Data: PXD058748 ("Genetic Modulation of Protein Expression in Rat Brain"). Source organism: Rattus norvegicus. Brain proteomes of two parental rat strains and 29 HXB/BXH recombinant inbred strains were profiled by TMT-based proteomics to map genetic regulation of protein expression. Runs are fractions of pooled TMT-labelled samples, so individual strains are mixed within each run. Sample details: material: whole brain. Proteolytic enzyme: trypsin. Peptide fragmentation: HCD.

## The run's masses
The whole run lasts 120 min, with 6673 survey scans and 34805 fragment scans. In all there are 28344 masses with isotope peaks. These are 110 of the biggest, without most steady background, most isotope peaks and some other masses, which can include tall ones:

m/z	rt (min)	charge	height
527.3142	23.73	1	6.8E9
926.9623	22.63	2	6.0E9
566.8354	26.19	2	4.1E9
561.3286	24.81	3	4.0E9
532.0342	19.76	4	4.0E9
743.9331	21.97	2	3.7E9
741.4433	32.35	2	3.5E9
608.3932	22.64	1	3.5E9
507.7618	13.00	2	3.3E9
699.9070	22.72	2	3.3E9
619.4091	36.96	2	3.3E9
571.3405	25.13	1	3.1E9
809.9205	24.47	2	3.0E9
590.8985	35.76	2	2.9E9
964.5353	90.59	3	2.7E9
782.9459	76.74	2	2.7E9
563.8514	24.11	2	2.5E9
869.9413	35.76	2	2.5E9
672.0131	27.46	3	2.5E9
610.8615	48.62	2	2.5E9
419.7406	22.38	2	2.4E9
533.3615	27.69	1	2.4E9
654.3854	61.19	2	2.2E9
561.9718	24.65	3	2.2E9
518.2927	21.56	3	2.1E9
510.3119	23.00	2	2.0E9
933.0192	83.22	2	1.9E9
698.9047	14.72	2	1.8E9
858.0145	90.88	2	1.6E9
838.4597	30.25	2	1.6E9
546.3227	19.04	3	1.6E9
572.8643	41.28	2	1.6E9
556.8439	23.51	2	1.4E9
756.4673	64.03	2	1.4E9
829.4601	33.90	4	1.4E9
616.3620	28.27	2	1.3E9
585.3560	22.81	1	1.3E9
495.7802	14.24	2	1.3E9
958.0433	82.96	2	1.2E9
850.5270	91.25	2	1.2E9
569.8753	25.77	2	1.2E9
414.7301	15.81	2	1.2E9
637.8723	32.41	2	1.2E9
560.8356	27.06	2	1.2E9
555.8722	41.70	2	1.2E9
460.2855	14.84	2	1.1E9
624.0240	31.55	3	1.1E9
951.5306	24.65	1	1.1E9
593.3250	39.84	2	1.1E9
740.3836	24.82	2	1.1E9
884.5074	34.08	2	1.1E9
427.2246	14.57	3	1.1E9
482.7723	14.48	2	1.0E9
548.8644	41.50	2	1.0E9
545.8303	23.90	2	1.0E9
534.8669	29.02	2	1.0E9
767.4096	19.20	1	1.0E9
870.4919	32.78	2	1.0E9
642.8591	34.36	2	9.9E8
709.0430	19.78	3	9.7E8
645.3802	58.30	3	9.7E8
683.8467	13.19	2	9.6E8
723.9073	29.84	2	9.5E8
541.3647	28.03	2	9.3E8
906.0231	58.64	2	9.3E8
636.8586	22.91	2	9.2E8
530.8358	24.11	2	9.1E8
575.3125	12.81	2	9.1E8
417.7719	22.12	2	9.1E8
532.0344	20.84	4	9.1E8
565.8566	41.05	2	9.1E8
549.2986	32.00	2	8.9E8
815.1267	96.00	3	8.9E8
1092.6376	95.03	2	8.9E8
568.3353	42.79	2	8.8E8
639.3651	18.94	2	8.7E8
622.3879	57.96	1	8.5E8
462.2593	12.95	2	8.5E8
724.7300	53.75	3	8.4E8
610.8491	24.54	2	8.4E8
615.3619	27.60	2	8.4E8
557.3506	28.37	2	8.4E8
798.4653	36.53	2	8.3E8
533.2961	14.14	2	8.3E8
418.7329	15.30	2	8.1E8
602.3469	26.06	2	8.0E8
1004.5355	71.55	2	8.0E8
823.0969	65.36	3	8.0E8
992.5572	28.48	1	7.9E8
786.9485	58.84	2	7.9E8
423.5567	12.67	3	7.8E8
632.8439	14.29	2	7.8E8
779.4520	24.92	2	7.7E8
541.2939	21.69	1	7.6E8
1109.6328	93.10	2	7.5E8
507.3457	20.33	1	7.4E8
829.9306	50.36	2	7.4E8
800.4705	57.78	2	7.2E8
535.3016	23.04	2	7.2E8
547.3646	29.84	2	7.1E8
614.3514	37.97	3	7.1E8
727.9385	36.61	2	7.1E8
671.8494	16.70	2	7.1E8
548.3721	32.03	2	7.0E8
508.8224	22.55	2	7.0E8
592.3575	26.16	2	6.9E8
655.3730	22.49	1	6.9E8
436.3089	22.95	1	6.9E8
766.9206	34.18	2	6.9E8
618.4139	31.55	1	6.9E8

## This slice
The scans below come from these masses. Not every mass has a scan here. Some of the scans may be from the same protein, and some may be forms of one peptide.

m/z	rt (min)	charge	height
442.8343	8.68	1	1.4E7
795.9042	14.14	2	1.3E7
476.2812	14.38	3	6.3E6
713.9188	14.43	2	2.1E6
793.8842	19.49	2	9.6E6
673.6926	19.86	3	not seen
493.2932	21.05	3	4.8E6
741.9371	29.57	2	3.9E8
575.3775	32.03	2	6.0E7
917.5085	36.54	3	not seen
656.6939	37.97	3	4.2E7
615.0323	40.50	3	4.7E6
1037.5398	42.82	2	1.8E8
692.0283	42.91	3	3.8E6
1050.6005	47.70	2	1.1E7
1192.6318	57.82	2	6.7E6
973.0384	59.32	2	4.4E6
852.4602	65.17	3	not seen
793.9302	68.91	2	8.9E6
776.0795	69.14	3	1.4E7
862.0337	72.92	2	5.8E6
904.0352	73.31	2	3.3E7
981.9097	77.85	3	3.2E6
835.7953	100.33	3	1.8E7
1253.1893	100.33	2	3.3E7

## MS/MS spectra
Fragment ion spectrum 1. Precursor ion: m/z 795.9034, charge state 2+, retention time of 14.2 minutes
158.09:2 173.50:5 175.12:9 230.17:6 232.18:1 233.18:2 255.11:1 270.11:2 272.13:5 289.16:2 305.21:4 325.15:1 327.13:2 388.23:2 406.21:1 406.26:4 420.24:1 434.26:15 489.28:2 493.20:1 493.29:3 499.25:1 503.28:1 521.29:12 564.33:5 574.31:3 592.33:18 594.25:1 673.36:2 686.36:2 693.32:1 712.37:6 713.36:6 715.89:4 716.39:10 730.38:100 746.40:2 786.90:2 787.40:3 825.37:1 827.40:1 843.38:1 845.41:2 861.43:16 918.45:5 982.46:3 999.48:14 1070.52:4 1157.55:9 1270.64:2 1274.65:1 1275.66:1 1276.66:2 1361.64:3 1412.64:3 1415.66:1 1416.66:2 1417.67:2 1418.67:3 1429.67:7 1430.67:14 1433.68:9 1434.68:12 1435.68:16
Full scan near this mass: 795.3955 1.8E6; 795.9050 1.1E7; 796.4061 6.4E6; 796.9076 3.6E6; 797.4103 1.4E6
Explained peaks: y1 +R = 175.12, y2 +N = 289.16, y3 +V = 388.23, y4 +T = 489.28, y6 +PS = 673.36, y7 +G = 730.38, y8 +D = 845.41, y10 +PG = 999.48, y11 +A = 1070.52, y12 +S = 1157.55, b1 +(+304.21)-E = 434.26, b2 +S = 521.29, b3 +A = 592.33, b5 +PG = 746.40, b6 +D = 861.43, b7 +G = 918.45, y1-NH3 = 158.09, y2-NH3 = 272.13, y7-H2O = 712.37, y7-NH3 = 713.36, y8-H2O = 827.40, y10-NH3 = 982.46, b2-H2O = 503.28, b3-H2O = 574.31, a1 = 406.26, a2 = 493.29, a3 = 564.33, precursor-H2O²⁺ = 786.90, precursor-NH3²⁺ = 787.40, internal-PGD = 270.11, internal-PGDG = 327.13, internal-PSTVN = 499.25, intact tag = 305.21
Sequence: (+304.21)-ESAPGDGPSTVNR
Certainty: 99%

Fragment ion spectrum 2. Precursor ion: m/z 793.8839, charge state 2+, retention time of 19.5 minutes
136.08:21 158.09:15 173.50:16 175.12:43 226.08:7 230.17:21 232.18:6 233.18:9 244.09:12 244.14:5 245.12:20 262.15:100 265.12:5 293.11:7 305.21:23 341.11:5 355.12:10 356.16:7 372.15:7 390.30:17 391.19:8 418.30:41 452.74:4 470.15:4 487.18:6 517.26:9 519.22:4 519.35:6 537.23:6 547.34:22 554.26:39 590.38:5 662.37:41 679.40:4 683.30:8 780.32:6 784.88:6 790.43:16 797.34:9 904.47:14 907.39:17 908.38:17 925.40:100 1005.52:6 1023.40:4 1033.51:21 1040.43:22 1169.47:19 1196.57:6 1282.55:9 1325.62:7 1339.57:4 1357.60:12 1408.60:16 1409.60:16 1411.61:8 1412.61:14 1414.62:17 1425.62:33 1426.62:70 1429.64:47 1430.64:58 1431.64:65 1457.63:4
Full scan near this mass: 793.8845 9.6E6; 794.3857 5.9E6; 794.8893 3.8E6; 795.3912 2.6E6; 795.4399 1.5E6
Explained peaks: y1 +R = 175.12, y2 +S = 262.15, y3 +E = 391.19, y4 +Y = 554.26, y5 +E = 683.30, y6 +N = 797.34, y7 +Q = 925.40, y8 +D = 1040.43, y9 +E = 1169.47, b1 +(+304.21)-L = 418.30, b2 +E = 547.34, b3 +D = 662.37, b4 +Q = 790.43, b5 +N = 904.47, b6 +E = 1033.51, b7 +Y = 1196.57, b8 +E = 1325.62, y1-NH3 = 158.09, y2-H2O = 244.14, y2-NH3 = 245.12, y4-NH3 = 537.23, y6-NH3 = 780.32, y7-H2O = 907.39, y7-NH3 = 908.38, y8-NH3 = 1023.40, a1 = 390.30, a2 = 519.35, a6 = 1005.52, precursor-H2O²⁺ = 784.88, internal-DQ = 244.09, internal-EY-CO = 265.12, internal-EY = 293.11, internal-QNE = 372.15, internal-EDQN = 487.18, Imm-Y = 136.08, intact tag = 305.21
Sequence: (+304.21)-LEDQNEYESR
Certainty: 99%

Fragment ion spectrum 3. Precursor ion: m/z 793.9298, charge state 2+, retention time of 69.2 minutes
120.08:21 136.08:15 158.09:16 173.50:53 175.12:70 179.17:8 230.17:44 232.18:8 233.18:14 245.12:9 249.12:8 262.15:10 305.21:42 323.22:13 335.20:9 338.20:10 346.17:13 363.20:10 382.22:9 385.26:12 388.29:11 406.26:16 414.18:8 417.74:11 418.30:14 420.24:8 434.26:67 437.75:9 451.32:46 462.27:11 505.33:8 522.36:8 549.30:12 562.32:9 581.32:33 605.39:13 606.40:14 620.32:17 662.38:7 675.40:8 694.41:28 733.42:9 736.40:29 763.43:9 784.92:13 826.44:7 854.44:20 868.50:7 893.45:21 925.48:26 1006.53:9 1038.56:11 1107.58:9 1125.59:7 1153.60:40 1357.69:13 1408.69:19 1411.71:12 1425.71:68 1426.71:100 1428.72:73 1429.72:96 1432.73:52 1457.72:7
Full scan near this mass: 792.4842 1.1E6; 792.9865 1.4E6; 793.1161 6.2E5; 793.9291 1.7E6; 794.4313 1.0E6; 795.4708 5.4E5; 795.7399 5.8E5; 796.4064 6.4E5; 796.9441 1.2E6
Explained peaks: y1 +R = 175.12, y2 +S = 262.15, y3 +T = 363.20, y4 +V = 462.27, y5 +S = 549.30, y6 +L = 662.38, y7 +A = 733.42, y8 +C(+57.02) = 893.45, y9 +I = 1006.53, y10 +F = 1153.60, b1 +(+304.21)-E = 434.26, b2 +F = 581.32, b3 +I = 694.41, b4 +C(+57.02) = 854.44, b5 +A = 925.48, b6 +L = 1038.56, b7 +S = 1125.59, y1-NH3 = 158.09, y2-NH3 = 245.12, y3-NH3 = 346.17, b7-H2O = 1107.58, a1 = 406.26, a4 = 826.44, precursor-H2O²⁺ = 784.92, Imm-F = 120.08, intact tag = 305.21
Sequence: (+304.21)-EFIC(+57.02)ALSVTSR
Certainty: 99%

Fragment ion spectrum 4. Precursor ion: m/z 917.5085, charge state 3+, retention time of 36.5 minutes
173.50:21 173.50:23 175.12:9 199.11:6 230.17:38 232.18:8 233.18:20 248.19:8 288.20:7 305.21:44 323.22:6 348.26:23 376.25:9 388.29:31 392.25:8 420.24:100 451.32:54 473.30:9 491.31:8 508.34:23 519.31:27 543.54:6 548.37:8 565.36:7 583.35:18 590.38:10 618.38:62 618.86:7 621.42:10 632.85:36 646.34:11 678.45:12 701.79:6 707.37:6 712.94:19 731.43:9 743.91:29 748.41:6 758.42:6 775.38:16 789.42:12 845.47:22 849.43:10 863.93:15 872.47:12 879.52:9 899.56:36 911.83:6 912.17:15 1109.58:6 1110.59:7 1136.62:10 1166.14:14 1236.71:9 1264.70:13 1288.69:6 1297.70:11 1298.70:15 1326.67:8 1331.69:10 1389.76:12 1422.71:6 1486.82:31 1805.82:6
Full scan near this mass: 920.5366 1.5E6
Explained peaks: y1 +K(+304.21) = 451.32, y2 +G = 508.34, y3 +L = 621.42, y4 +G = 678.45, y6 +SN = 879.52, y8 +EQ = 1136.62, y11 +PGV = 1389.76, y12 +P = 1486.82, y12²⁺ = 743.91, y17²⁺ = 1166.14, b1 +(+304.21)-D = 420.24, b3 +PE = 646.34, b4 +E = 775.38, b6 +GK(+304.21) = 1264.70, b6²⁺ = 632.85, b9²⁺ +PPG = 758.42, b11²⁺ +VE = 872.47, y2-NH3 = 491.31, a1 = 392.25, a6 = 1236.71, precursor-NH3³⁺ = 911.83, internal-EEGK(+304.21) = 748.41, internal-PEEGK(+304.21) = 845.47, intact tag = 305.21, precursor-NH3³⁺ M+1 = 912.17
Sequence: (+304.21)-DPEEGK(+304.21)PPGVEQSNGLGK(+304.21)
Certainty: 99%

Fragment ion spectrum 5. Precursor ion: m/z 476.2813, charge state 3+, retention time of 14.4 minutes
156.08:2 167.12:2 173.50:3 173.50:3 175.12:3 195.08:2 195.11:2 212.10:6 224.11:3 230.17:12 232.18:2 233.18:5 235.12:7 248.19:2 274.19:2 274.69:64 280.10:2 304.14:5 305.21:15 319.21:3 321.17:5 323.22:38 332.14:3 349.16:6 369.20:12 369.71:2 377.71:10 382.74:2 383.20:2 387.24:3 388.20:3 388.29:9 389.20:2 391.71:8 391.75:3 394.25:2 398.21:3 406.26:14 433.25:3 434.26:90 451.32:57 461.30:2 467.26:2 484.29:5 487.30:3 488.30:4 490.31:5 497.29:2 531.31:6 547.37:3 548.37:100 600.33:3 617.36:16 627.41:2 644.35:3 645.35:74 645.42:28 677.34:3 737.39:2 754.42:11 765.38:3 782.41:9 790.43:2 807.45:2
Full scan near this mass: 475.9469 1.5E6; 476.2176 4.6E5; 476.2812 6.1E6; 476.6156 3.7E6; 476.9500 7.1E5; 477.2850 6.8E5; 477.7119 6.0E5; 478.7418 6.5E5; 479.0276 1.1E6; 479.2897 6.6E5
Explained peaks: y1 +K(+304.21) = 451.32, y2 +P = 548.37, y2²⁺ = 274.69, y3 +P = 645.42, y3²⁺ = 323.22, y4²⁺ +H = 391.75, y6²⁺ +PN = 497.29, b1 +(+304.21)-E = 434.26, b2 +P = 531.31, b3 +N = 645.35, b4 +H = 782.41, b4²⁺ = 391.71, y3-H2O = 627.41, b4-NH3 = 765.38, b4-NH3²⁺ = 383.20, a1 = 406.26, a3 = 617.36, a4 = 754.42, internal-PP-CO = 167.12, internal-PP = 195.11, internal-PN = 212.10, internal-HP = 235.12, internal-PNH = 349.16, intact tag = 305.21
Sequence: (+304.21)-EPNHPPK(+304.21)
Certainty: 99%

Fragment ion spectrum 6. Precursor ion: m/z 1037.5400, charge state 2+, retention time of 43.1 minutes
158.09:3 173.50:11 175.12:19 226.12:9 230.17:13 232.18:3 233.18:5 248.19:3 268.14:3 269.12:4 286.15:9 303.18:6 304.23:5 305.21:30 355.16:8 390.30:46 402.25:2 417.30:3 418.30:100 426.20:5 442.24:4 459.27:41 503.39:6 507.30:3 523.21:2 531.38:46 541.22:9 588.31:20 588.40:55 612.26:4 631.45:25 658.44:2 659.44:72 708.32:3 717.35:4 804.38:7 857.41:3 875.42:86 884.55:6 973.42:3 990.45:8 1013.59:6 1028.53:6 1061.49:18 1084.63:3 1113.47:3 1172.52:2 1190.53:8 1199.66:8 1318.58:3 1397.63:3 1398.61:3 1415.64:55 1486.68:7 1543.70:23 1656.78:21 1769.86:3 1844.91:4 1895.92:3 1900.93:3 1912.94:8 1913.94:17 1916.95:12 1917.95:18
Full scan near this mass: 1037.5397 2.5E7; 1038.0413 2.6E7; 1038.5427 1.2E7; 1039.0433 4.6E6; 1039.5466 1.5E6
Explained peaks: y1 +R = 175.12, y2 +Q = 303.18, y3 +V = 402.25, y4 +G = 459.27, y5 +E = 588.31, y6 +E = 717.35, y7 +S = 804.38, y8 +A = 875.42, y9 +D = 990.45, y10 +A = 1061.49, y11 +E = 1190.53, y12 +Q = 1318.58, y13 +P = 1415.64, y13²⁺ = 708.32, y14 +A = 1486.68, y15 +G = 1543.70, y16 +L = 1656.78, b1 +(+304.21)-L = 418.30, b2 +L = 531.38, b3 +G = 588.40, b4 +A = 659.44, b6 +PQ = 884.55, b7 +E = 1013.59, b8 +A = 1084.63, b9 +D = 1199.66, y1-NH3 = 158.09, y2-NH3 = 286.15, y4-NH3 = 442.24, y8-H2O = 857.41, y9-NH3 = 973.42, y11-H2O = 1172.52, y13-H2O = 1397.63, y13-NH3 = 1398.61, a1 = 390.30, a2 = 503.39, a4 = 631.45, precursor-H2O²⁺ = 1028.53, internal-PQ = 226.12, internal-PQE = 355.16, internal-APQE = 426.20, internal-PQEAD = 541.22, internal-PQEADA = 612.26, intact tag = 305.21
Sequence: (+304.21)-LLGAPQEADASEEGVQR
Certainty: 99%

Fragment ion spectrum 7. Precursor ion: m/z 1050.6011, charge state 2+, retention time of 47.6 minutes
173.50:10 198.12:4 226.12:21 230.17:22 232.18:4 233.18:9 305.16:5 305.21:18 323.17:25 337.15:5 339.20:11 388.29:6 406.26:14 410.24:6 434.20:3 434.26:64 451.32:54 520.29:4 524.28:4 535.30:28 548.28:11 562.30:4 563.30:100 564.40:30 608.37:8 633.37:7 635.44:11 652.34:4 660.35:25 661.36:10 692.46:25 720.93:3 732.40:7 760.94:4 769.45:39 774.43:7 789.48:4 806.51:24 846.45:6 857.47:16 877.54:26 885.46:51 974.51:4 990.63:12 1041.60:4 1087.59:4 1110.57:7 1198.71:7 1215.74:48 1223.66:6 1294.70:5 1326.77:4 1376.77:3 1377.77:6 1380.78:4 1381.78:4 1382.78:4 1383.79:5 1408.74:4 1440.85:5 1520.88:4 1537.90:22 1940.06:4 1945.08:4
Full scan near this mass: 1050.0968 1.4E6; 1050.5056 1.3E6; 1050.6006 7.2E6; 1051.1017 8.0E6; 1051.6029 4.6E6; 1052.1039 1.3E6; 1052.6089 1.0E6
Explained peaks: y1 +K(+304.21) = 451.32, y2 +L = 564.40, y3 +A = 635.44, y4 +G = 692.46, y5 +N = 806.51, y6 +A = 877.54, y7 +L = 990.63, y9 +PQ = 1215.74, y9²⁺ = 608.37, y11 +PQ = 1440.85, y11²⁺ = 720.93, y12 +P = 1537.90, y12²⁺ = 769.45, b1 +(+304.21)-E = 434.26, b2 +E = 563.30, b3 +P = 660.35, b5 +PQ = 885.46, b7 +PQ = 1110.57, b8 +L = 1223.66, b9 +A = 1294.70, b10 +N = 1408.74, y5-NH3 = 789.48, y9-NH3 = 1198.71, y10-NH3 = 1326.77, y12-NH3 = 1520.88, y12-NH3²⁺ = 760.94, a1 = 406.26, a2 = 535.30, a5 = 857.47, precursor-H2O²⁺ = 1041.60, internal-PQ-CO = 198.12, internal-PQ = 226.12, internal-PPQ = 323.17, internal-PQL = 339.20, internal-PQLA = 410.24, internal-PQLAN = 524.28, internal-PPQPQ = 548.28, internal-PPQPQL = 661.36, intact tag = 305.21
Sequence: (+304.21)-EEPPQPQLANGALK(+304.21)
Certainty: 99%

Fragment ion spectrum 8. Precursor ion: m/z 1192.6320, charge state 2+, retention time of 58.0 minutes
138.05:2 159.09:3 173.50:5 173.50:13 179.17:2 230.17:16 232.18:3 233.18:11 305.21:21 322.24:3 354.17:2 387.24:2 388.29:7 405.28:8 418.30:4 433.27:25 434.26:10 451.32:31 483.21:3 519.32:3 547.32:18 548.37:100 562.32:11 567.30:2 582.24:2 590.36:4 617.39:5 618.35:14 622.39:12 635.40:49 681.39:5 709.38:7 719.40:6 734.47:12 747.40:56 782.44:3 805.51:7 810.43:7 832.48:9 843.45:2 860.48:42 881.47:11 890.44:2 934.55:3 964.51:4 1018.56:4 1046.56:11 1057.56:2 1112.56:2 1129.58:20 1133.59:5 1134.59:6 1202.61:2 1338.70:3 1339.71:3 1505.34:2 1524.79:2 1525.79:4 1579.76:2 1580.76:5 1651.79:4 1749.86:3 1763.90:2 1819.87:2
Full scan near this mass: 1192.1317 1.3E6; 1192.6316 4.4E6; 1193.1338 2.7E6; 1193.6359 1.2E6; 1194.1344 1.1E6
Explained peaks: y1 +K(+304.21) = 451.32, y2 +P = 548.37, y3 +S = 635.40, y4 +V = 734.47, y5 +A = 805.51, y6 +E = 934.55, y10 = 1338.70, y11 +W = 1524.79, b1 +(+304.21)-Q = 433.27, b2 +N = 547.32, b3 +A = 618.35, b4 +E = 747.40, b5 +I = 860.48, b6 +W = 1046.56, b7 +S = 1133.59, b11 = 1579.76, b13 +AV = 1749.86, y3-H2O = 617.39, y12-H2O²⁺ = 810.43, b5-NH3 = 843.45, b8-H2O = 1202.61, b14-NH3 = 1819.87, a1 = 405.28, a2 = 519.32, a3 = 590.36, a4 = 719.40, a5 = 832.48, a6 = 1018.56, Imm-W = 159.09, intact tag = 305.21, b7 M+1 = 1134.59, y10 M+1 = 1339.71, y11 M+1 = 1525.79
Sequence: (+304.21)-QNAEIWSSTEEAVSPK(+304.21)
Certainty: 99%

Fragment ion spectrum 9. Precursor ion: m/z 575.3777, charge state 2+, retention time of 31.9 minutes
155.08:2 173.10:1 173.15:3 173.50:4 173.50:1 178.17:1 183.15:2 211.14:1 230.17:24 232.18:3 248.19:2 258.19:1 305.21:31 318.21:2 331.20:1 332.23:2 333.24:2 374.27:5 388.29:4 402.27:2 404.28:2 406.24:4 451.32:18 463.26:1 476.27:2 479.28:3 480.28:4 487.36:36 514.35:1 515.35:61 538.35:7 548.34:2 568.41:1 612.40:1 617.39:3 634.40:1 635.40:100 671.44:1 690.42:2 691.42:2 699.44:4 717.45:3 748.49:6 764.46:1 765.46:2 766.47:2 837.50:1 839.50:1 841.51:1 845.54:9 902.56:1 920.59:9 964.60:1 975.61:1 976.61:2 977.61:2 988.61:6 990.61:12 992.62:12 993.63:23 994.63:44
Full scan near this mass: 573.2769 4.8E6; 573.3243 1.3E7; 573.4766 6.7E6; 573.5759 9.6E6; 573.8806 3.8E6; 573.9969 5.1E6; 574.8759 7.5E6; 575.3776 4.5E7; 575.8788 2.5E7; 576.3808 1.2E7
Explained peaks: -
Sequence: unknown

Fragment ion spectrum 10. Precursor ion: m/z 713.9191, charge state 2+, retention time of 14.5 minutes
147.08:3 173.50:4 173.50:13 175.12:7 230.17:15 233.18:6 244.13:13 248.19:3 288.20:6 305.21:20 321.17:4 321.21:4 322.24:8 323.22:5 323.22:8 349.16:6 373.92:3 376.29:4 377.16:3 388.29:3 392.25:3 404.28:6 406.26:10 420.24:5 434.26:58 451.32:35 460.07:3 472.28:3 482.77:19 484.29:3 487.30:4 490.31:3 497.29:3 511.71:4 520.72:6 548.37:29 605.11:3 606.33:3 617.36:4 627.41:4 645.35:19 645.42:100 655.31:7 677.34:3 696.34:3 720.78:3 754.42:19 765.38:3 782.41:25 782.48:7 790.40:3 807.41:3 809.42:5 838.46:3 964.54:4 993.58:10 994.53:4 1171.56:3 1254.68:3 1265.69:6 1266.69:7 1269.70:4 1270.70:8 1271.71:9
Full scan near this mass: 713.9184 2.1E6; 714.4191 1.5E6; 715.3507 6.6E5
Same neutral mass as scan 5, in a different charge state and at about the same time. The peaks in common include that scan's b1, b3, b4, y1, y2, y3 and y6²⁺.
Explained peaks: y1 +K(+304.21) = 451.32, y2 +P = 548.37, y3 +P = 645.42, y4 +H = 782.48, y6 +PN = 993.58, y6²⁺ = 497.29, b1 +(+304.21)-E = 434.26, b3 +PN = 645.35, b4 +H = 782.41, y3-H2O = 627.41, b4-NH3 = 765.38, a1 = 406.26, a3 = 617.36, a4 = 754.42, internal-PNH = 349.16, intact tag = 305.21
Sequence: (+304.21)-EPNHPPK(+304.21)
Certainty: 90%

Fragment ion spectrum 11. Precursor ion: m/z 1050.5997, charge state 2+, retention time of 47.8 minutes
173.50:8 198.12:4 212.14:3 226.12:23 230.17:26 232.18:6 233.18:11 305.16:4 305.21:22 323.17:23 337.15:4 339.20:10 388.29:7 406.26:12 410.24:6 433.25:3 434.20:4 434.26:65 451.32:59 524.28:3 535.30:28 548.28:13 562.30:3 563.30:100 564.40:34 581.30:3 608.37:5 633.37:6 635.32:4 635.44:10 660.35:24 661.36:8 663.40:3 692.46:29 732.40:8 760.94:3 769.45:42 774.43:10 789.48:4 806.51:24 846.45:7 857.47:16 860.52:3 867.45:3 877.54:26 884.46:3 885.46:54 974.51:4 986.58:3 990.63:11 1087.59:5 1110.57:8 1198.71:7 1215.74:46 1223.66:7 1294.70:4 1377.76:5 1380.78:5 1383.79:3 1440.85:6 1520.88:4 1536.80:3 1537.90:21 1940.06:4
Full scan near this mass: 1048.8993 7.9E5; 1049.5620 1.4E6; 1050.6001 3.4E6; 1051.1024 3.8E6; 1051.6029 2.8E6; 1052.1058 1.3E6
Same precursor as scan 7 and at about the same time. Shared peaks include that scan's y5, y6, y7, y9, y9²⁺, y11, y12 and y12²⁺.
Explained peaks: y1 +K(+304.21) = 451.32, y2 +L = 564.40, y3 +A = 635.44, y4 +G = 692.46, y5 +N = 806.51, y6 +A = 877.54, y7 +L = 990.63, y9 +PQ = 1215.74, y9²⁺ = 608.37, y11 +PQ = 1440.85, y12 +P = 1537.90, y12²⁺ = 769.45, b1 +(+304.21)-E = 434.26, b2 +E = 563.30, b3 +P = 660.35, b5 +PQ = 885.46, b7 +PQ = 1110.57, b8 +L = 1223.66, b9 +A = 1294.70, b12 +NGA = 1536.80, y5-NH3 = 789.48, y6-NH3 = 860.52, y9-NH3 = 1198.71, y12-NH3 = 1520.88, y12-NH3²⁺ = 760.94, b5-H2O = 867.45, a1 = 406.26, a2 = 535.30, a5 = 857.47, internal-PQ-CO = 198.12, internal-PQ = 226.12, internal-PPQ = 323.17, internal-PQL = 339.20, internal-PQLA = 410.24, internal-PQLAN = 524.28, internal-PPQPQ = 548.28, internal-PQLANG = 581.30, internal-PPQPQL = 661.36, intact tag = 305.21
Sequence: (+304.21)-EEPPQPQLANGALK(+304.21)
Certainty: 99%

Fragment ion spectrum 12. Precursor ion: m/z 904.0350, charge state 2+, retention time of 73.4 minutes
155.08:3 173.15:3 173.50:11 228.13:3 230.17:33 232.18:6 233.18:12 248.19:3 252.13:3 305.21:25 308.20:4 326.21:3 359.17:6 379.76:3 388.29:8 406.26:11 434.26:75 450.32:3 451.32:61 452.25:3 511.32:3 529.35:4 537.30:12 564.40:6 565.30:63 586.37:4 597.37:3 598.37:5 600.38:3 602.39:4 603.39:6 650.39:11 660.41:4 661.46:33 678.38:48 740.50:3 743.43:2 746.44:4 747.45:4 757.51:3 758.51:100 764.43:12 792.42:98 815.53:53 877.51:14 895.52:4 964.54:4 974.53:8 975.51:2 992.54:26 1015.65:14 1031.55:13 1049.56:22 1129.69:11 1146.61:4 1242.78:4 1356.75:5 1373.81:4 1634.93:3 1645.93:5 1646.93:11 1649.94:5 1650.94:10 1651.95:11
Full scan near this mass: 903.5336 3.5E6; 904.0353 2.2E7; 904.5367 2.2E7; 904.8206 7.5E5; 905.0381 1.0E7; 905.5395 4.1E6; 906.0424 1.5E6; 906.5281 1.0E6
Explained peaks: y1 +K(+304.21) = 451.32, y2 +L = 564.40, y3 +P = 661.46, y4 +P = 758.51, y5 +G = 815.53, y7 +IS = 1015.65, y8 +N = 1129.69, y9 +L = 1242.78, y10 +M = 1373.81, b1 +(+304.21)-E = 434.26, b2 +M = 565.30, b3 +L = 678.38, b4 +N = 792.42, b6 +IS = 992.54, b7 +G = 1049.56, b8 +P = 1146.61, b10 +PL = 1356.75, y4-H2O = 740.50, b6-H2O = 974.53, b6-NH3 = 975.51, b7-H2O = 1031.55, a1 = 406.26, a2 = 537.30, a3 = 650.39, a4 = 764.43, a6 = 964.54, precursor-NH3²⁺ = 895.52, internal-GP = 155.08, internal-LN = 228.13, internal-GPP = 252.13, internal-PPL = 308.20, internal-MLN = 359.17, intact tag = 305.21
Sequence: (+304.21)-EMLNISGPPLK(+304.21)
Certainty: 99%

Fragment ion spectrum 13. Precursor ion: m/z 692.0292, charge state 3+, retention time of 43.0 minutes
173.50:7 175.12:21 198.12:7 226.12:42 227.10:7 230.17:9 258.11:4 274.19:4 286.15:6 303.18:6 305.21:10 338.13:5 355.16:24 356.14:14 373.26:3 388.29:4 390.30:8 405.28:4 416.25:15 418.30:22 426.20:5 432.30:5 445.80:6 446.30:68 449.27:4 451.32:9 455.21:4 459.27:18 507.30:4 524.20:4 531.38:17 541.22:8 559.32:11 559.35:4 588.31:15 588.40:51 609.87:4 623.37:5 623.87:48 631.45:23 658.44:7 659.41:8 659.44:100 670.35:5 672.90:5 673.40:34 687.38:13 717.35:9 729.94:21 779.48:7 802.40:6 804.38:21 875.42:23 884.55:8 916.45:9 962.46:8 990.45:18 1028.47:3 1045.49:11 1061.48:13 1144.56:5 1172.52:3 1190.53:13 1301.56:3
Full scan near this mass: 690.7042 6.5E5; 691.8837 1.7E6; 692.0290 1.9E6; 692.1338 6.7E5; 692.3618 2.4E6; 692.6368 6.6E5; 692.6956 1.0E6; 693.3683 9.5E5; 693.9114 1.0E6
The same neutral mass as scan 6, in a different charge state and at about the same time. The peaks in common include that scan's y4, y5, y6, y7, y8, y9, y10 and y11.
Explained peaks: y1 +R = 175.12, y2 +Q = 303.18, y4 +GV = 459.27, y5 +E = 588.31, y6 +E = 717.35, y7 +S = 804.38, y8 +A = 875.42, y9 +D = 990.45, y10 +A = 1061.48, y11 +E = 1190.53, b1 +(+304.21)-L = 418.30, b2 +L = 531.38, b3 +G = 588.40, b4 +A = 659.44, b6 +PQ = 884.55, y2-NH3 = 286.15, y11-H2O = 1172.52, y12-NH3 = 1301.56, a1 = 390.30, a4 = 631.45, internal-PQ-CO = 198.12, internal-PQ = 226.12, internal-QE = 258.11, internal-PQE = 355.16, internal-APQE = 426.20, internal-PQEAD = 541.22, intact tag = 305.21
Sequence: (+304.21)-LLGAPQEADASEEGVQR
Certainty: 99%

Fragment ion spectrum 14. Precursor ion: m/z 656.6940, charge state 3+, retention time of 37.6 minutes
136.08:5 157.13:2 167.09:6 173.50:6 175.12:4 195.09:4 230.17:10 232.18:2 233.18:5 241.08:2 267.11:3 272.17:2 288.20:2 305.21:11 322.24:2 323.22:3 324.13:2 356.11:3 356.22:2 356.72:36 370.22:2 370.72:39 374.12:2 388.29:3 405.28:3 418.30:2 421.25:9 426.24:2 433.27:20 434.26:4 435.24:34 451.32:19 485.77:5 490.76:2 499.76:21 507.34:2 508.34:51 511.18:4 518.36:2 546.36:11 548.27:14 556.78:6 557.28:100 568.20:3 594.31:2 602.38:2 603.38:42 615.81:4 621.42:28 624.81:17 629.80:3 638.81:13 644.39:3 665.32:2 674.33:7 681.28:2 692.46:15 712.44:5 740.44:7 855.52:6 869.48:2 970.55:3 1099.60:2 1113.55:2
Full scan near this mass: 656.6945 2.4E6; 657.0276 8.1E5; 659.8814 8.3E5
Explained peaks: y1 +K(+304.21) = 451.32, y2 +G = 508.34, y3 +L = 621.42, y4 +A = 692.46, y5 +Y = 855.52, y6 +D = 970.55, y7 +E = 1099.60, b1 +(+304.21)-Q = 433.27, b2 +L = 546.36, b3 +G = 603.38, b4 +H = 740.44, b4²⁺ = 370.72, b5 +E = 869.48, b5²⁺ = 435.24, b6²⁺ +E = 499.76, b7 +D = 1113.55, b7²⁺ = 557.28, b8²⁺ +Y = 638.81, b9²⁺ +A = 674.33, b5-H2O²⁺ = 426.24, b6-H2O²⁺ = 490.76, b7-H2O²⁺ = 548.27, b8-H2O²⁺ = 629.80, b9-H2O²⁺ = 665.32, a1 = 405.28, a2 = 518.36, a4 = 712.44, internal-GH-CO = 167.09, internal-GH = 195.09, internal-HE = 267.11, internal-GHE = 324.13, internal-EED-H2O = 356.11, internal-EED = 374.12, internal-HEED = 511.18, Imm-Y = 136.08, intact tag = 305.21
Sequence: (+304.21)-QLGHEEDYALGK(+304.21)
Certainty: 99%

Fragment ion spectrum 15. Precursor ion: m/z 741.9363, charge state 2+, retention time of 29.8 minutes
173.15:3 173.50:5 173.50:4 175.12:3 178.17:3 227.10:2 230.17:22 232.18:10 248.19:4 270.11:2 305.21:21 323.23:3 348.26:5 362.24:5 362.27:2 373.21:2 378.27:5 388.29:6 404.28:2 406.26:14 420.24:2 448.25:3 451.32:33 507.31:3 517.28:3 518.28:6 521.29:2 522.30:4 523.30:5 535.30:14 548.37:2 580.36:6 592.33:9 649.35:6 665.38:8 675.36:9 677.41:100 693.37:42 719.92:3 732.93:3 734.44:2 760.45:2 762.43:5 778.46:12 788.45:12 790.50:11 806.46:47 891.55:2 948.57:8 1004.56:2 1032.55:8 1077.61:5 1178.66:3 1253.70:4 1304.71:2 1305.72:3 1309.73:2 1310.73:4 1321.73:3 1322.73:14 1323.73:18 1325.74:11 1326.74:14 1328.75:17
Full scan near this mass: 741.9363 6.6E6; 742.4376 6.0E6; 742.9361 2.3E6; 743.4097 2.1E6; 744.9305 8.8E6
Explained peaks: y1 +K(+304.21) = 451.32, y2 +E = 580.36, y3 +P = 677.41, y4 +L = 790.50, y5 +T = 891.55, y6 +G = 948.57, y7 +E = 1077.61, b1 +(+304.21)-T = 406.26, b2 +E = 535.30, b3 +G = 592.33, b4 +T = 693.37, b5 +L = 806.46, b7 +PE = 1032.55, b4-H2O = 675.36, b5-H2O = 788.45, a1 = 378.27, a2 = 507.31, a4 = 665.38, a5 = 778.46, a7 = 1004.56, precursor-H2O²⁺ = 732.93, internal-PE = 227.10, intact tag = 305.21
Sequence: (+304.21)-TEGTLPEK(+304.21)
Certainty: 99%

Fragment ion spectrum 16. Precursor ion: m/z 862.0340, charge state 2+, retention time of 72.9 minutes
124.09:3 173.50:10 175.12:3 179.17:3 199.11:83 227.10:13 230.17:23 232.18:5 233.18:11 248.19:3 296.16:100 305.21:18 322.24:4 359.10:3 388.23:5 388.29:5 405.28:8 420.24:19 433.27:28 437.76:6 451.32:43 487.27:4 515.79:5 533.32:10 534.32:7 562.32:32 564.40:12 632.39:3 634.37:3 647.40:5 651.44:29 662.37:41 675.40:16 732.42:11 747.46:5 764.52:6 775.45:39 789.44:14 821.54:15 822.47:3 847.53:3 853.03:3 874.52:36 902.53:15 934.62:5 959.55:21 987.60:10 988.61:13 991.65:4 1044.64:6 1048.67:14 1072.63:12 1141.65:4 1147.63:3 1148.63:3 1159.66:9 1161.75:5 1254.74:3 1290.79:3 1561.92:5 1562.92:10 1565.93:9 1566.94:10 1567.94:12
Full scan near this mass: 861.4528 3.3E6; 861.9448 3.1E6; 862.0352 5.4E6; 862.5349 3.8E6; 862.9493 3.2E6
Explained peaks: y1 +K(+304.21) = 451.32, y2 +I = 564.40, y3 +S = 651.44, y4 +I = 764.52, y5 +G = 821.54, y6 +L = 934.62, y7 +G = 991.65, y8 +G = 1048.67, y9 +L = 1161.75, y10 +E = 1290.79, b1 +(+304.21)-Q = 433.27, b2 +E = 562.32, b3 +L = 675.40, b4 +G = 732.42, b5 +G = 789.44, b6 +L = 902.53, b7 +G = 959.55, b8 +I = 1072.63, b9 +S = 1159.66, b9-H2O = 1141.65, b10-H2O = 1254.74, a1 = 405.28, a2 = 534.32, a3 = 647.40, a8 = 1044.64, precursor-H2O²⁺ = 853.03, intact tag = 305.21
Sequence: (+304.21)-QELGGLGISIK(+304.21)
Certainty: 99%

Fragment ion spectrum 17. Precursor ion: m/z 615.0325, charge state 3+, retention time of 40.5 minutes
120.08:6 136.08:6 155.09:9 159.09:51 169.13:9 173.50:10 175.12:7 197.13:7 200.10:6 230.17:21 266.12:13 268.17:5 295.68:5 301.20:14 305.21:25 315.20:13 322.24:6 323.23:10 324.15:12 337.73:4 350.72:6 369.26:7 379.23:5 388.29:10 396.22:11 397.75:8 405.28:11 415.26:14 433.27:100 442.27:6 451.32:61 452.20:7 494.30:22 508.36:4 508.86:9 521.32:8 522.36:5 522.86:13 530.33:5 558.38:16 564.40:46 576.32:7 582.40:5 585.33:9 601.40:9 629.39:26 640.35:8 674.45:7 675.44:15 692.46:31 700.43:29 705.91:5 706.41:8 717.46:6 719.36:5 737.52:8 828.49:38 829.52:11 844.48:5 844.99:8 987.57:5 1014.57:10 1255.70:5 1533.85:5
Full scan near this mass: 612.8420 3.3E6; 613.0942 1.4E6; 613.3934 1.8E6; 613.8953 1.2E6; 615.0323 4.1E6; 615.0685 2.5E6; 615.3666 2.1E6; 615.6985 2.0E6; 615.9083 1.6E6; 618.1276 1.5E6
Explained peaks: y1 +K(+304.21) = 451.32, y2 +L = 564.40, y3 +Q = 692.46, y4 +H = 829.52, y4²⁺ = 415.26, y9²⁺ = 705.91, b1 +(+304.21)-Q = 433.27, b2 +P = 530.33, b3 +V = 629.39, b4 +A = 700.43, b5 +Q = 828.49, b6 +W = 1014.57, b7²⁺ +H = 576.32, b8²⁺ +Q = 640.35, y3-H2O = 674.45, y3-NH3 = 675.44, a1 = 405.28, a3 = 601.40, internal-PV-CO = 169.13, internal-PV = 197.13, internal-AQ = 200.10, internal-HQ = 266.12, internal-PVA = 268.17, internal-WH = 324.15, internal-PVAQ = 396.22, internal-QWH = 452.20, internal-PVAQWH = 719.36, Imm-W = 159.09, intact tag = 305.21, y9²⁺ M+1 = 706.41
Sequence: (+304.21)-QPVAQWHQLK(+304.21)
Certainty: 99%

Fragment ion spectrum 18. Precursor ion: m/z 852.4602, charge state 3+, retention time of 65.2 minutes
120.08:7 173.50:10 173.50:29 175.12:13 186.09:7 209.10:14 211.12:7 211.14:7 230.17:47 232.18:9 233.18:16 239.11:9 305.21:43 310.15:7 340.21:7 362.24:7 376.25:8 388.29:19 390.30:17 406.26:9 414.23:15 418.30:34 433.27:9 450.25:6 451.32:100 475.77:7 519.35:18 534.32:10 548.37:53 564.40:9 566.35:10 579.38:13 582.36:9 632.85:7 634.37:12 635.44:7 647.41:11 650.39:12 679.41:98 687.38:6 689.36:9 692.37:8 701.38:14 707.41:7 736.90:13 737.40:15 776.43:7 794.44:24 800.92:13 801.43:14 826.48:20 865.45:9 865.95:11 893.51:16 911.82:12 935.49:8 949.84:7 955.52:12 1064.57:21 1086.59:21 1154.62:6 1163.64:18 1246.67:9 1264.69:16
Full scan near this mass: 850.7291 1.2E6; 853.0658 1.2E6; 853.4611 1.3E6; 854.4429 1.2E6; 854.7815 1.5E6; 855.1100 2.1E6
Explained peaks: y1 +K(+304.21) = 451.32, y2 +M = 582.36, y3 +P = 679.41, y3²⁺ = 340.21, y4 +F = 826.48, y5 +E = 955.52, y7 +AQ = 1154.62, b1 +(+304.21)-L = 418.30, b2 +T = 519.35, b3 +M = 650.39, b4 +G = 707.41, b5 +S = 794.44, b6 +V = 893.51, b9 +GGG = 1064.57, b10 +V = 1163.64, b11 +T = 1264.69, b12²⁺ +H = 701.38, b13²⁺ +A = 736.90, b14²⁺ +Q = 800.92, b15²⁺ +E = 865.45, y10-H2O²⁺ = 737.40, b5-H2O = 776.43, b11-H2O = 1246.67, b12-H2O²⁺ = 692.37, a1 = 390.30, internal-HA = 209.10, internal-TH-CO = 211.12, internal-TH = 239.11, internal-THA = 310.15, Imm-F = 120.08, intact tag = 305.21, b14²⁺ M+1 = 801.43, b15²⁺ M+1 = 865.95
Sequence: (+304.21)-LTMGSVGGGVTHAQEFPMK(+304.21)
Certainty: 99%

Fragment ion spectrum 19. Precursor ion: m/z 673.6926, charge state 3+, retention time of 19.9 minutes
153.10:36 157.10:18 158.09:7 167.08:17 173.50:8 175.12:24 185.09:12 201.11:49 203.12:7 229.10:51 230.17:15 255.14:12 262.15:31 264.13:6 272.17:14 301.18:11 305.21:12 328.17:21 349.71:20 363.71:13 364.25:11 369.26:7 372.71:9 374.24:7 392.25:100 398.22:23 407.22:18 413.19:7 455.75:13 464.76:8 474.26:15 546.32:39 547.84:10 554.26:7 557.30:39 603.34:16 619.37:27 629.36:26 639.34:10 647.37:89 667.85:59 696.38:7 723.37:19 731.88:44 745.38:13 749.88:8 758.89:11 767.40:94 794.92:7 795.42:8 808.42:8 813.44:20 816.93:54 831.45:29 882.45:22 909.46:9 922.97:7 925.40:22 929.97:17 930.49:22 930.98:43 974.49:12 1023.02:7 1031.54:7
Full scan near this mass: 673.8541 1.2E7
Relative to scan 2, this peptide measures about 432.30 Da heavier. Shared peaks include scan 2's y1, y2, y4 and y7.
Explained peaks: y1 +R = 175.12, y2 +S = 262.15, y4 +YE = 554.26, y7 +QNE = 925.40, b1²⁺ +(+304.21)-K(+304.21) = 369.26, b4²⁺ +LED = 547.84, y1-NH3 = 158.09, intact tag = 305.21
Sequence: (+304.21)-K(+304.21)LEDQNEYESR
Certainty: 90%

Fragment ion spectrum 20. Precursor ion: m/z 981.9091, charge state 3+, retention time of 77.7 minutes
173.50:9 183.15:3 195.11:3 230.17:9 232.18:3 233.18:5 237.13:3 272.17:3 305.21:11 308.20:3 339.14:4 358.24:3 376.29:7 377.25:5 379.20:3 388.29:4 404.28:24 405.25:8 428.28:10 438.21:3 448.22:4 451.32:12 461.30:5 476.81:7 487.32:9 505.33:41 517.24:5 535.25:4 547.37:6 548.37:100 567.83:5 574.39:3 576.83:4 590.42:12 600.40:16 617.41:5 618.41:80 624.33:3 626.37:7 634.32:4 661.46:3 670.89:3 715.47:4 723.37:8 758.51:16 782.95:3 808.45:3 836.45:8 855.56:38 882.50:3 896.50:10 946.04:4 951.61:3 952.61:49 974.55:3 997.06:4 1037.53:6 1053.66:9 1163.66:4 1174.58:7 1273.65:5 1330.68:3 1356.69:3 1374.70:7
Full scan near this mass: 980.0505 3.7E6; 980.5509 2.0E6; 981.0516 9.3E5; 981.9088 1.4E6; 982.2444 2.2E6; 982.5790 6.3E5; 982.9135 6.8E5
Explained peaks: y1 +K(+304.21) = 451.32, y2 +P = 548.37, y3 +I = 661.46, y4 +P = 758.51, y5 +P = 855.56, y5²⁺ = 428.28, y6 +P = 952.61, y6²⁺ = 476.81, y7 +T = 1053.66, y20²⁺ = 1163.66, b1 +(+304.21)-V = 404.28, b2 +T = 505.33, b3 +I = 618.41, b4 +P = 715.47, b15²⁺ = 896.50, b16²⁺ +V = 946.04, b2-H2O = 487.32, b3-H2O = 600.40, a1 = 376.29, a3 = 590.42, internal-PP = 195.11, internal-HV = 237.13, internal-IPP = 308.20, internal-SNH = 339.14, internal-PPPS = 379.20, internal-IPPP = 405.25, internal-SNHV = 438.21, intact tag = 305.21
Sequence: (+304.21)-VTIPPPSSSVAISNHVTPPPIPK(+304.21)
Certainty: 99%

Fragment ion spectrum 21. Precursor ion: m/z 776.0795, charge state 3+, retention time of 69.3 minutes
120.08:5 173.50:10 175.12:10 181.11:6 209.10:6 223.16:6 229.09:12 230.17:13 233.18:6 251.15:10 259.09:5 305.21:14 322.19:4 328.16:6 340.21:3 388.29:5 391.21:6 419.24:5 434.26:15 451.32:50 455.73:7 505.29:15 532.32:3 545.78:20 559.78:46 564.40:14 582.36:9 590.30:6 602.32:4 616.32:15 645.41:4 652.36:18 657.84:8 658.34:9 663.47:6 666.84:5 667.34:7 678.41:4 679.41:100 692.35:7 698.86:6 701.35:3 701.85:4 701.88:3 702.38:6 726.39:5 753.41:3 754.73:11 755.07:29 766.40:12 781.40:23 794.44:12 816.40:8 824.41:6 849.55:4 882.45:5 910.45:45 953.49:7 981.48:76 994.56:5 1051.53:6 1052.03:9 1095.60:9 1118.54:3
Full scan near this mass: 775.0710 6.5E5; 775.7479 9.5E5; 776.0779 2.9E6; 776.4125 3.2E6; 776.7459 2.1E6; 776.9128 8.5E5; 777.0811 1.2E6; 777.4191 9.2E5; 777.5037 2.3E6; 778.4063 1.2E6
Explained peaks: y1 +K(+304.21) = 451.32, y2 +M = 582.36, y3 +P = 679.41, y3²⁺ = 340.21, y4 +D = 794.44, y6 +SL = 994.56, y7 +T = 1095.60, b1 +(+304.21)-E = 434.26, b2 +A = 505.29, b3 +F = 652.36, b4 +E = 781.40, b5 +E = 910.45, b6 +A = 981.48, b7 +H = 1118.54, b7²⁺ = 559.78, b8²⁺ +L = 616.32, b9²⁺ +T = 666.84, b12²⁺ +SLD = 824.41, b9-H2O²⁺ = 657.84, b10-H2O²⁺ = 701.35, a4 = 753.41, a5 = 882.45, a6 = 953.49, internal-AH-CO = 181.11, internal-AH = 209.10, internal-HL-CO = 223.16, internal-HL = 251.15, internal-EE = 259.09, internal-AHL = 322.19, Imm-F = 120.08, intact tag = 305.21, b9-H2O²⁺ M+1 = 658.34, b9²⁺ M+1 = 667.34, b10-H2O²⁺ M+1 = 701.85
Sequence: (+304.21)-EAFEEAHLTSLDPMK(+304.21)
Certainty: 99%

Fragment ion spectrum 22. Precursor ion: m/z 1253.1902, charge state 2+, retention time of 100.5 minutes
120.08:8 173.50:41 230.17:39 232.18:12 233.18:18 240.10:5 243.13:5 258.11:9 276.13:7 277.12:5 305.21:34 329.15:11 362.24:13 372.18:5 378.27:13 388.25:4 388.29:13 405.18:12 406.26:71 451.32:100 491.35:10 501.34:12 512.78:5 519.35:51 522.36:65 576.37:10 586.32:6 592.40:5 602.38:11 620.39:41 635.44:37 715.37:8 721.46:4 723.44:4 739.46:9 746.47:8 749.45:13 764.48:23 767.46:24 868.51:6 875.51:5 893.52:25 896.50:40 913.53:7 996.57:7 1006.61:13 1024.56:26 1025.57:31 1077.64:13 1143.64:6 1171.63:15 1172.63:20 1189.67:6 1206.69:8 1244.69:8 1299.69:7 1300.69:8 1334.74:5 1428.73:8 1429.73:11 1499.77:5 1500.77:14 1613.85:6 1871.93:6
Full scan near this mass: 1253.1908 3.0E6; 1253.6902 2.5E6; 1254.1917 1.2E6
Explained peaks: y1 +K(+304.21) = 451.32, y2 +A = 522.36, y3 +L = 635.44, y4 +E = 764.48, y5 +E = 893.52, y6 +L = 1006.61, y7 +A = 1077.64, y8 +E = 1206.69, y9 +Q = 1334.74, b1 +(+304.21)-T = 406.26, b2 +I = 519.35, b3 +T = 620.39, b4 +F = 767.46, b5 +E = 896.50, b6 +Q = 1024.56, b7 +F = 1171.63, b8 +Q = 1299.69, b9 +E = 1428.73, b10 +A = 1499.77, y4-H2O = 746.47, y5-H2O = 875.51, y8-NH3 = 1189.67, b2-H2O = 501.34, b3-H2O = 602.38, b4-H2O = 749.45, a1 = 378.27, a2 = 491.35, a3 = 592.40, a4 = 739.46, a5 = 868.51, a6 = 996.57, a7 = 1143.64, precursor-NH3²⁺ = 1244.69, internal-EQ-H2O = 240.10, internal-LE = 243.13, internal-EQ = 258.11, internal-QF = 276.13, internal-FE = 277.12, internal-QEA = 329.15, internal-LEE = 372.18, internal-FEQ = 405.18, Imm-F = 120.08, intact tag = 305.21, b6 M+1 = 1025.57, b7 M+1 = 1172.63, b8 M+1 = 1300.69, b9 M+1 = 1429.73
Sequence: (+304.21)-TITFEQFQEALEELAK(+304.21)
Certainty: 99%

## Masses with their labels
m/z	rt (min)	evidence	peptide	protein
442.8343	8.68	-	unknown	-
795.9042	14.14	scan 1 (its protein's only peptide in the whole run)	(+304.21)-ESAPGDGPSTVNR	Ubap2 (rests on one peptide)
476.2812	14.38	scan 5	(+304.21)-EPNHPPK(+304.21)	Lzts3
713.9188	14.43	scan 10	(+304.21)-EPNHPPK(+304.21)	Lzts3
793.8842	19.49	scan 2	(+304.21)-LEDQNEYESR	Osbpl9
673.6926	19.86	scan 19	(+304.21)-K(+304.21)LEDQNEYESR	Osbpl9
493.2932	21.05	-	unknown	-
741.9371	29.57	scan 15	(+304.21)-TEGTLPEK(+304.21)	Slc6a11
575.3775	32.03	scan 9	unknown	-
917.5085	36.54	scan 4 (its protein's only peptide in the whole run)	(+304.21)-DPEEGK(+304.21)PPGVEQSNGLGK(+304.21)	Ctdp1 (rests on one peptide)
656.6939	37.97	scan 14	(+304.21)-QLGHEEDYALGK(+304.21)	Grk2
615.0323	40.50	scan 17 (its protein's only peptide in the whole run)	(+304.21)-QPVAQWHQLK(+304.21)	Syt7 (or a close relative) (rests on one peptide)
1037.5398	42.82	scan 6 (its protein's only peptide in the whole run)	(+304.21)-LLGAPQEADASEEGVQR	Cst3 (rests on one peptide)
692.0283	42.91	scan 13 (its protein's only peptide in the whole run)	(+304.21)-LLGAPQEADASEEGVQR	Cst3 (rests on one peptide)
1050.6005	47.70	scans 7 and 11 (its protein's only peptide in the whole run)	(+304.21)-EEPPQPQLANGALK(+304.21)	Rab5if (rests on one peptide)
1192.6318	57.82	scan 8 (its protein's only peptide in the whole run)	(+304.21)-QNAEIWSSTEEAVSPK(+304.21)	Sorbs2 (rests on one peptide)
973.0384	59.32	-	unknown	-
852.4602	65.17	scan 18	(+304.21)-LTMGSVGGGVTHAQEFPMK(+304.21)	Lzts3
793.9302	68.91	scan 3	(+304.21)-EFIC(+57.02)ALSVTSR	Hpcal4
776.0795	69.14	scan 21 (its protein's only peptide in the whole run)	(+304.21)-EAFEEAHLTSLDPMK(+304.21)	Pnpo (rests on one peptide)
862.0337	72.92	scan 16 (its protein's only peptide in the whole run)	(+304.21)-QELGGLGISIK(+304.21)	Sntb1 (rests on one peptide)
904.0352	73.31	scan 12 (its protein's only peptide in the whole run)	(+304.21)-EMLNISGPPLK(+304.21)	Lap3 (rests on one peptide)
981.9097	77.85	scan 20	(+304.21)-VTIPPPSSSVAISNHVTPPPIPK(+304.21)	Necap1
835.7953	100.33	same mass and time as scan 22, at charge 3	(+304.21)-TITFEQFQEALEELAK(+304.21)	Tppp
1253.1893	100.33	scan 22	(+304.21)-TITFEQFQEALEELAK(+304.21)	Tppp

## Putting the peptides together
- Scans 2 and 19: 2 peptides of Oxysterol-binding protein (Osbpl9, A0A8I6ANM6). These scans cover residues 679-689 of its 759 residues.
- Scans 5, 10 and 18: 2 peptides of Leucine zipper putative tumor suppressor 3 (Lzts3, Q8K1Q4). These scans cover residues 65-83 and 169-175 of its 703 residues.